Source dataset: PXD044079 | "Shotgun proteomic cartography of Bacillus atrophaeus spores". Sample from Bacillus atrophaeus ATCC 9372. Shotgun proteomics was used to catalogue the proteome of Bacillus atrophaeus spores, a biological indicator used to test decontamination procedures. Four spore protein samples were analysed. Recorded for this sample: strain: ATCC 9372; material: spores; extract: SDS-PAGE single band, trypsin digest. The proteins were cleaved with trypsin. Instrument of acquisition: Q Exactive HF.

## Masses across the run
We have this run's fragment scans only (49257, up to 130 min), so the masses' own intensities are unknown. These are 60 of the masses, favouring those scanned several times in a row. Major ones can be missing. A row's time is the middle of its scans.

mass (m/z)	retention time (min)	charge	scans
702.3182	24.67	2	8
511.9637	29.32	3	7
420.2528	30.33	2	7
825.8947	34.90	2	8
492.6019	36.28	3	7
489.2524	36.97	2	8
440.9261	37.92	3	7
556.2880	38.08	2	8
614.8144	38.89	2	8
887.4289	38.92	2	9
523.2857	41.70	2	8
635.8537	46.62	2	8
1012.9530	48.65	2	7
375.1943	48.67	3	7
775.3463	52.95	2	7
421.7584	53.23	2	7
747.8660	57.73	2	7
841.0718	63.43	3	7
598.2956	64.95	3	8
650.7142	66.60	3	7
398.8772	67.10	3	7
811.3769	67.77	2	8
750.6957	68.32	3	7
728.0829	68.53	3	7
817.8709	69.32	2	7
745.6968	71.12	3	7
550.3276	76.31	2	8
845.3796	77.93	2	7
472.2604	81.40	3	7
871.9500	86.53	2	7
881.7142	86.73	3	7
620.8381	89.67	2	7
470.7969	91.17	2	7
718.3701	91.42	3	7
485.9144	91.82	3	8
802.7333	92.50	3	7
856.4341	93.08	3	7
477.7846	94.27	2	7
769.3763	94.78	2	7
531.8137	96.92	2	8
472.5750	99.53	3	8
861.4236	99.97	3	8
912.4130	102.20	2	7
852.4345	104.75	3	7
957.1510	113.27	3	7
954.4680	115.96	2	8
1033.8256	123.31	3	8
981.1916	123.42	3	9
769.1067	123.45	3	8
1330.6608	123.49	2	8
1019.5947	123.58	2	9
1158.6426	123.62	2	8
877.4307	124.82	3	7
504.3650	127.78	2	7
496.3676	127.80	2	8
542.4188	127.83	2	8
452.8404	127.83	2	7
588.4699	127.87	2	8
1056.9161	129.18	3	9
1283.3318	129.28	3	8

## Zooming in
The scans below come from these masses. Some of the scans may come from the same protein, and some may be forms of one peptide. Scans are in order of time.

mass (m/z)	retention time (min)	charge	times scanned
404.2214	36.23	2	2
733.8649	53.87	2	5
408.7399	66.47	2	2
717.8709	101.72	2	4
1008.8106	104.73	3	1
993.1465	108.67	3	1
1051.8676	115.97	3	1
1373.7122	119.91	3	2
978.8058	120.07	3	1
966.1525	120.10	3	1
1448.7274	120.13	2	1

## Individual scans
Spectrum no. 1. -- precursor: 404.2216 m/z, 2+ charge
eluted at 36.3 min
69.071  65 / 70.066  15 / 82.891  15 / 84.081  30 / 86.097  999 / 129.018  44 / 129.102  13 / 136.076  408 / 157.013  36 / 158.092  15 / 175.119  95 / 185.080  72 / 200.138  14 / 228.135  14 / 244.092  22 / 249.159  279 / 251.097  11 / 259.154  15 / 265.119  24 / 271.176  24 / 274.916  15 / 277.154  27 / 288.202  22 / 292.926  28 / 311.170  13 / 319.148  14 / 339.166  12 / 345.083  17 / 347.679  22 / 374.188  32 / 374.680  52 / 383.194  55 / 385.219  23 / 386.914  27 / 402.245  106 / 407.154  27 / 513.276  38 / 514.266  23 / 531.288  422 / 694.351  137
Fragment annotation: immonium L/I = 86.097; immonium Y = 136.076; y1-NH3 = 158.092; y1 = 175.119; internal ADG = 244.092; a2 = 249.159; y2-NH3 = 271.176; b2 = 277.154; y2 = 288.202; y5-H2O = 513.276; y5-NH3 = 514.266; y5 = 531.288
Top hit: YLADGIR [0.60]; LYADGIR [0.05]; none of these [0.35]
Two adjacent residues could be the other way round.

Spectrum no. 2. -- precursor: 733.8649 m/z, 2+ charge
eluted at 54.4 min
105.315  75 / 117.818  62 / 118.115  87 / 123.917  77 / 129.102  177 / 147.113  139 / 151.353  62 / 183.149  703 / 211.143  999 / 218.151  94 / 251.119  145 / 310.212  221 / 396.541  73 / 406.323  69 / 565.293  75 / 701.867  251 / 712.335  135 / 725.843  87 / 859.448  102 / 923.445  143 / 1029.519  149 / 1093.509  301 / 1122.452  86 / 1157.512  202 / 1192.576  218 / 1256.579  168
Fragment annotation: y1-H2O = 129.102; y1 = 147.113; a2 = 183.149; b2 = 211.143; y2 = 218.151; b3 = 310.212; prec-CH4SO(2+) = 701.867; y8-CH4SO = 859.448; y8 = 923.445; y10-CH4SO = 1093.509; y10 = 1157.512; y11-CH4SO = 1192.576; y11 = 1256.579
Top hit: PLVSM[Oxidation]TEM[Oxidation]LNTAK [0.90]

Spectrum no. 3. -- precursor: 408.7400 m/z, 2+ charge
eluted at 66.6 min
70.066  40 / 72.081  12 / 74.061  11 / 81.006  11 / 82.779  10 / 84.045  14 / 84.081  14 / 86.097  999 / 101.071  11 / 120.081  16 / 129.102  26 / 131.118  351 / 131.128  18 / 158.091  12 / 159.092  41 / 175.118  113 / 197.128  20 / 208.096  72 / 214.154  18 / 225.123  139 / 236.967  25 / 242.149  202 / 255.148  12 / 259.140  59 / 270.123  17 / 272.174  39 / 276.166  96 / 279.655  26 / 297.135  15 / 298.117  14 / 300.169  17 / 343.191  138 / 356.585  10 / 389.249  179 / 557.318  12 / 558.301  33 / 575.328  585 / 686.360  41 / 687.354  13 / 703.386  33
Fragment annotation: no assignments
Top hit: not identified

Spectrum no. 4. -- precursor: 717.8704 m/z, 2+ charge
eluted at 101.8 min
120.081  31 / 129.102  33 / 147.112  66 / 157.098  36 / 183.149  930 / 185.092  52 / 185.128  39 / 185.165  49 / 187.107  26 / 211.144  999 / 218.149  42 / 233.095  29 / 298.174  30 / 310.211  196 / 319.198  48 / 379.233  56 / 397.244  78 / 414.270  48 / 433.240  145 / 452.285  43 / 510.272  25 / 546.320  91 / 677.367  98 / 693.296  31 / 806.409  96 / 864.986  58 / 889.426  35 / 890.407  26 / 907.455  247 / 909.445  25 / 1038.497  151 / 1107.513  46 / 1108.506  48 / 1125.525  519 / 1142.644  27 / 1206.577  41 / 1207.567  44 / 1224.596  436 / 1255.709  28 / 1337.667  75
Against scan 2, this peptide measures about 31.99 Da lighter. Recurring here: that scan's b2, b3, y1 and y2. Shifted by that mass: scan 2's y10 to 1125.525, y11 to 1224.596.
Fragment annotation: y1-H2O = 129.102; y1 = 147.112; a2 = 183.149; internal VS = 187.107; b2 = 211.144; y2 = 218.149; internal MT = 233.095; b3 = 310.211; y3 = 319.198; b4-H2O = 379.233; b4 = 397.244; y4 = 433.240; b5-H2O = 510.272; y5 = 546.320; y6 = 677.367; y7 = 806.409; b8 = 889.426; y8 = 907.455; y9 = 1038.497; y10-H2O = 1107.513; y10-NH3 = 1108.506; y10 = 1125.525; y11-H2O = 1206.577; y11-NH3 = 1207.567; y11 = 1224.596; y12 = 1337.667
Top hit: PLVSMTEMLNTAK [0.99]

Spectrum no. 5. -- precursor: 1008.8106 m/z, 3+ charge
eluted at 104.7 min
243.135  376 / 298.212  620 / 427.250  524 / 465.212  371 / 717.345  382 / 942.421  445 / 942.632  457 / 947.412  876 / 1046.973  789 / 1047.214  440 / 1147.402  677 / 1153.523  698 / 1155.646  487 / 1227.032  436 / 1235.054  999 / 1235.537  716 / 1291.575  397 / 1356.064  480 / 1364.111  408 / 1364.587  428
Fragment annotation: b3 = 298.212; b4 = 427.250; y4 = 465.212; y19(2+) = 1046.973; y10 = 1147.402; y21(2+) = 1153.523; y22(2+) = 1235.054; y24(2+) = 1364.111
Top hit: ALIEEYNVTVPVAIHLDHGSSFESC[Carbamidomethyl]AK, carrying a potassium ion in place of a proton (+37.956 Da) at an undetermined site [0.40]; none of these [0.60]

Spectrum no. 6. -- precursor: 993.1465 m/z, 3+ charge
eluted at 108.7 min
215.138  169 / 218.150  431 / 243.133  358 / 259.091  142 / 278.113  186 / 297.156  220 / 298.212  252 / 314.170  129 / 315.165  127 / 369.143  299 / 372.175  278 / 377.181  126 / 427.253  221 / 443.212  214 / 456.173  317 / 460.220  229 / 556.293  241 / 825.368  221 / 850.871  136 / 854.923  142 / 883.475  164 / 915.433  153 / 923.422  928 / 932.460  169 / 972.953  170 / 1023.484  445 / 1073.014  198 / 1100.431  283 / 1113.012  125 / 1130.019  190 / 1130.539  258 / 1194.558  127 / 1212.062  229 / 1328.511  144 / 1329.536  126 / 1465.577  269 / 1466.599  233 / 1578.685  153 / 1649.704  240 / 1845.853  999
Fragment annotation: internal IE-CO = 215.138; y2 = 218.150; internal IE = 243.133; internal EE = 259.091; internal YN = 278.113; internal NVT-H2O = 297.156; b3 = 298.212; internal NVT = 315.165; y3 = 369.143; internal IEE = 372.175; internal YNV = 377.181; b4 = 427.253; y4 = 456.173; b5 = 556.293; y15(2+) = 825.368; b8-NH3 = 915.433; y17(2+) = 923.422; b8 = 932.460; y18(2+) = 972.953; y19(2+) = 1023.484; y20(2+) = 1073.014; y10 = 1100.431; y21(2+) = 1130.019; y13 = 1465.577; y14 = 1578.685; y15 = 1649.704; y17 = 1845.853
Top hit: ALIEEYNVTVPVAIHLDHGSSFESC[Trioxidation]AK [0.80]; none of these [0.20]

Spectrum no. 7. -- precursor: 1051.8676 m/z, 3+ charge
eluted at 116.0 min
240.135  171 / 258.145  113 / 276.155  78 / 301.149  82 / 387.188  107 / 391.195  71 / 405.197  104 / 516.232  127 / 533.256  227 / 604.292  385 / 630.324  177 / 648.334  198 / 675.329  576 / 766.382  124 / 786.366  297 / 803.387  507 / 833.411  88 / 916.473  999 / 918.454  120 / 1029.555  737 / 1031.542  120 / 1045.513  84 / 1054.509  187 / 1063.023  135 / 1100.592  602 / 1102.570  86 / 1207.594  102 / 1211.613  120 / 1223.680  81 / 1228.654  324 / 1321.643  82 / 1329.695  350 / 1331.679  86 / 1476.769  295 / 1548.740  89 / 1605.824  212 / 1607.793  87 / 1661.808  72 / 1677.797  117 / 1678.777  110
Fragment annotation: b2-H2O = 240.135; b2 = 258.145; y2 = 276.155; internal TQA = 301.149; y3-H2O = 387.188; internal GYAV = 391.195; y3 = 405.197; y4-NH3 = 516.232; y4 = 533.256; y5 = 604.292; b6-H2O = 630.324; b6 = 648.334; y6 = 675.329; b14-NH3(2+) = 766.382; y7-NH3 = 786.366; y7 = 803.387; b8 = 833.411; y8 = 916.473; y9 = 1029.555; b19-NH3(2+) = 1054.509; b19(2+) = 1063.023; y10 = 1100.592; y11-NH3 = 1211.613; y11 = 1228.654; b12 = 1321.643; y12 = 1329.695; y13 = 1476.769; y14 = 1605.824
Top hit: EKGYAVGQFNLNNLEFTQAILQAAQEEK [0.99]

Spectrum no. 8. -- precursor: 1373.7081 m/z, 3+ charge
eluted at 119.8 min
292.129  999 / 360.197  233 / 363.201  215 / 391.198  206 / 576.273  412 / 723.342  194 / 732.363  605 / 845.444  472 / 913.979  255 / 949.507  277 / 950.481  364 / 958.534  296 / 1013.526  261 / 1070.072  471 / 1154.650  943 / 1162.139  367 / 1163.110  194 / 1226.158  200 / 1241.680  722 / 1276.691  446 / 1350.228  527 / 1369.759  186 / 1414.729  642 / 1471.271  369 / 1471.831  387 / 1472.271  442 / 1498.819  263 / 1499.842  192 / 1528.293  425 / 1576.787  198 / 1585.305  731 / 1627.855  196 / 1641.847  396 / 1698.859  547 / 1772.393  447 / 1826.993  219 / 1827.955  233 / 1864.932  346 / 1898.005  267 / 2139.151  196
Fragment annotation: b3 = 292.129; y4 = 360.197; a4 = 363.201; b4 = 391.198; b6 = 576.273; b7 = 723.342; y8 = 732.363; y9 = 845.444; y18(2+) = 913.979; y19(2+) = 949.507; b9 = 950.481; y10 = 958.534; y20(2+) = 1013.526; y21(2+) = 1070.072; y12 = 1154.650; y23(2+) = 1162.139; y24(2+) = 1226.158; y13 = 1241.680; y25(2+) = 1276.691; y26(2+) = 1350.228; y14 = 1369.759; y27(2+) = 1414.729; y28(2+) = 1471.271; y15 = 1498.819; y29(2+) = 1528.293; y30-NH3(2+) = 1576.787; y30(2+) = 1585.305; y16 = 1627.855; y31(2+) = 1641.847; y32(2+) = 1698.859; b33(2+) = 1772.393; y18 = 1826.993; y34-NH3(2+) = 1827.955; y35(2+) = 1864.932; y19 = 1898.005; y21 = 2139.151
Top hit: GYAVGQFNLNNLEFTQAILQAAQEEKSPVILGVSEGAGR [0.99]

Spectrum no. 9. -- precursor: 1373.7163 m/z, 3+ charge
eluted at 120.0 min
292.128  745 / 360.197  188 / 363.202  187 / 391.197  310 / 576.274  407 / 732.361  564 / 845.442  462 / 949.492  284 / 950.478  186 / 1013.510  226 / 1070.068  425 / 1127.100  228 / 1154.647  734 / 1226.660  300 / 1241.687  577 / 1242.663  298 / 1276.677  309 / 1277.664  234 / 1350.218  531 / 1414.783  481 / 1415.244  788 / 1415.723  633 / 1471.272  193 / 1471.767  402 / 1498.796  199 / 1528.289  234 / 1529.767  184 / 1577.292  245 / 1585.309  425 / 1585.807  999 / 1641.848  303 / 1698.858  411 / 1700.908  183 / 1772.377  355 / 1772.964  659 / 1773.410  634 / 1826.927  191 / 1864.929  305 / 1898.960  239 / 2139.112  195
Same precursor as scan 8 and at about the same time. Shared peaks include scan 8's y25(2+), y26(2+), y28(2+), y29(2+), y30(2+), y31(2+), y32(2+) and y35(2+).
Fragment annotation: b3 = 292.128; y4 = 360.197; a4 = 363.202; b4 = 391.197; b6 = 576.274; y8 = 732.361; y9 = 845.442; y19(2+) = 949.492; b9 = 950.478; y20(2+) = 1013.510; y21(2+) = 1070.068; y12 = 1154.647; y13 = 1241.687; y25(2+) = 1276.677; y26(2+) = 1350.218; y28(2+) = 1471.272; y28(2+) 13C = 1471.767; y15 = 1498.796; y29(2+) = 1528.289; y30(2+) = 1585.309; y30(2+) 13C = 1585.807; y31(2+) = 1641.848; y32(2+) = 1698.858; y33(2+) = 1772.377; y18 = 1826.927; y35(2+) = 1864.929; y21 = 2139.112
Top hit: GYAVGQFNLNNLEFTQAILQAAQEEKSPVILGVSEGAGR [0.99]

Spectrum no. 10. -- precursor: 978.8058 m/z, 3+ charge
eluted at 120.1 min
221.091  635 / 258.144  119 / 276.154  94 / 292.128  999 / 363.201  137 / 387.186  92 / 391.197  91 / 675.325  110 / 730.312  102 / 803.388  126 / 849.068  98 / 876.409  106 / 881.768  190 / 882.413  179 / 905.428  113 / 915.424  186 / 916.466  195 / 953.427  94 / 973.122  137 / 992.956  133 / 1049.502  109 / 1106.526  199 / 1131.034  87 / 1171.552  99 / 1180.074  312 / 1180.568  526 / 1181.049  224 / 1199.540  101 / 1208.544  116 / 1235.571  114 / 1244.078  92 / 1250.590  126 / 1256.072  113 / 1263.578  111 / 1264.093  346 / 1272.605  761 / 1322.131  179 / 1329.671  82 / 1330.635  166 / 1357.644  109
Fragment annotation: b2 = 221.091; y2-H2O = 258.144; y2 = 276.154; b3 = 292.128; a4 = 363.201; y3-H2O = 387.186; b4 = 391.197; y6 = 675.325; y7 = 803.388; y8 = 916.466; prec-NH3(3+) = 973.122; y17(2+) = 992.956; y18(2+) = 1049.502; y19(2+) = 1106.526; y20-NH3(2+) = 1171.552; y20(2+) = 1180.074; y20(2+) 13C = 1180.568; y21-NH3(2+) = 1235.571; y21(2+) = 1244.078; y22-H2O(2+) = 1263.578; y22-NH3(2+) = 1264.093; y22(2+) = 1272.605; y23(2+) = 1322.131; y12 = 1329.671; y24(2+) = 1357.644
Top hit: GYAVGQFNLNNLEFTQAILQAAQEEK with a potassium ion in place of a proton (+37.956 Da); the site is not settled [0.40]; none of these [0.60]

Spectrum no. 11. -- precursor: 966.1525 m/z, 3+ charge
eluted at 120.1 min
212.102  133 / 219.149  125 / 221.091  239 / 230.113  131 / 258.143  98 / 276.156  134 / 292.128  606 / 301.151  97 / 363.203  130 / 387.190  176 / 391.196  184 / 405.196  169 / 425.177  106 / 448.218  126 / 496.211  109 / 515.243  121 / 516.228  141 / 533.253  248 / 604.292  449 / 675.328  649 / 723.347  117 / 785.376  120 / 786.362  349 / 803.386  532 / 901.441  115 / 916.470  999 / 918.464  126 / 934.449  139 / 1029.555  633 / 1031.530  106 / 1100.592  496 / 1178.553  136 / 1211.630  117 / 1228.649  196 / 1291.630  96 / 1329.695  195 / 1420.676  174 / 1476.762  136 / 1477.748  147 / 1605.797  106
Compared with scan 7, this peptide measures about 257.15 Da lighter. Recurring here: scan 7's y7, y8, y9, y10, y11, y12, y13 and y14. Moved by the same mass: that scan's b6 to 391.196 (b4 here).
Fragment annotation: internal TQ-H2O = 212.102; b2 = 221.091; internal TQ = 230.113; y2-H2O = 258.143; y2 = 276.156; b3 = 292.128; internal TQA = 301.151; a4 = 363.203; y3-H2O = 387.190; b4 = 391.196; y3 = 405.196; b5 = 448.218; y4-H2O = 515.243; y4-NH3 = 516.228; y4 = 533.253; y5 = 604.292; y6 = 675.328; b7 = 723.347; y7-H2O = 785.376; y7-NH3 = 786.362; y7 = 803.386; y8 = 916.470; y9 = 1029.555; y10 = 1100.592; b11 = 1178.553; y11-NH3 = 1211.630; y11 = 1228.649; b12 = 1291.630; y12 = 1329.695; b13 = 1420.676; y13 = 1476.762; y14 = 1605.797
Top hit: GYAVGQFNLNNLEFTQAILQAAQEEK [0.99]

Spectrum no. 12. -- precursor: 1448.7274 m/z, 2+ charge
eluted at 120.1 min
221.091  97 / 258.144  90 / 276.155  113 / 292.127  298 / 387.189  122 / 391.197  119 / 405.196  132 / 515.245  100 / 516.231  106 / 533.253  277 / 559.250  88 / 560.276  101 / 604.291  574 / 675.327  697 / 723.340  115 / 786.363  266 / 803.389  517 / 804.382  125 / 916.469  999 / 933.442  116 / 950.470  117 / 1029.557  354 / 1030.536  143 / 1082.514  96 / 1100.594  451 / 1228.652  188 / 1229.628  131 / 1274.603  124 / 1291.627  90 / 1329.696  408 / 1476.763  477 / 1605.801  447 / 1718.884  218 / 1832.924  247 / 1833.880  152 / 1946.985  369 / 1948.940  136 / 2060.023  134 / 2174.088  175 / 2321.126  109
Same neutral mass as scan 11, at another charge and at about the same time. Shared peaks include that scan's y7, y8, y9, y10, y11, y12, y13 and y14.
Fragment annotation: b2 = 221.091; y2-H2O = 258.144; y2 = 276.155; b3 = 292.127; y3-H2O = 387.189; b4 = 391.197; y3 = 405.196; y4-H2O = 515.245; y4-NH3 = 516.231; y4 = 533.253; b6-NH3 = 559.250; y5 = 604.291; y6 = 675.327; b7 = 723.340; y7-NH3 = 786.363; y7 = 803.389; y8 = 916.469; b9-NH3 = 933.442; b9 = 950.470; y9 = 1029.557; y18(2+) = 1030.536; y10 = 1100.594; y11 = 1228.652; b12-NH3 = 1274.603; b12 = 1291.627; y12 = 1329.696; y13 = 1476.763; y14 = 1605.801; y15 = 1718.884; y16 = 1832.924; y17 = 1946.985; y19 = 2174.088
Top hit: GYAVGQFNLNNLEFTQAILQAAQEEK [0.99]

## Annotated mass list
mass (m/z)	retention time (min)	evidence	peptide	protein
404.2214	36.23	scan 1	YLADGIR (uncertain)	DNA wielding protein mobile element region (A0ABN3Z7C0), if the peptide is right
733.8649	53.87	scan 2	PLVSM[Oxidation]TEM[Oxidation]LNTAK	Fructose-bisphosphate aldolase (A0ABN3ZGP5)
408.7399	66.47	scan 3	unknown	-
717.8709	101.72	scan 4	PLVSMTEMLNTAK	Fructose-bisphosphate aldolase (A0ABN3ZGP5)
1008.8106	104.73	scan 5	ALIEEYNVTVPVAIHLDHGSSFESC[Carbamidomethyl]AK plus a potassium ion in place of a proton (+37.956 Da), site not determined (only a guess)	Fructose-bisphosphate aldolase (A0ABN3ZGP5), if the peptide is right
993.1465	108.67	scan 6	ALIEEYNVTVPVAIHLDHGSSFESC[Trioxidation]AK (uncertain)	Fructose-bisphosphate aldolase (A0ABN3ZGP5), if the peptide is right
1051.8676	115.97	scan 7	EKGYAVGQFNLNNLEFTQAILQAAQEEK	Fructose-bisphosphate aldolase (A0ABN3ZGP5)
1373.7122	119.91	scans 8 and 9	GYAVGQFNLNNLEFTQAILQAAQEEKSPVILGVSEGAGR	Fructose-bisphosphate aldolase (A0ABN3ZGP5)
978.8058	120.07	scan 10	GYAVGQFNLNNLEFTQAILQAAQEEK + a potassium ion in place of a proton (+37.956 Da) (site open) (only a guess)	Fructose-bisphosphate aldolase (A0ABN3ZGP5), if the peptide is right
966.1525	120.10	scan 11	GYAVGQFNLNNLEFTQAILQAAQEEK	Fructose-bisphosphate aldolase (A0ABN3ZGP5)
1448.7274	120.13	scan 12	GYAVGQFNLNNLEFTQAILQAAQEEK	Fructose-bisphosphate aldolase (A0ABN3ZGP5)

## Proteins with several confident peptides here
- Scans 2, 4, 7, 8, 9, 11 and 12: 4 peptides of Fructose-bisphosphate aldolase (BATR1942_16520, A0ABN3ZGP5). These scans cover residues 2-55 of its 285 residues. Scans 5, 6 and 10 may belong here too.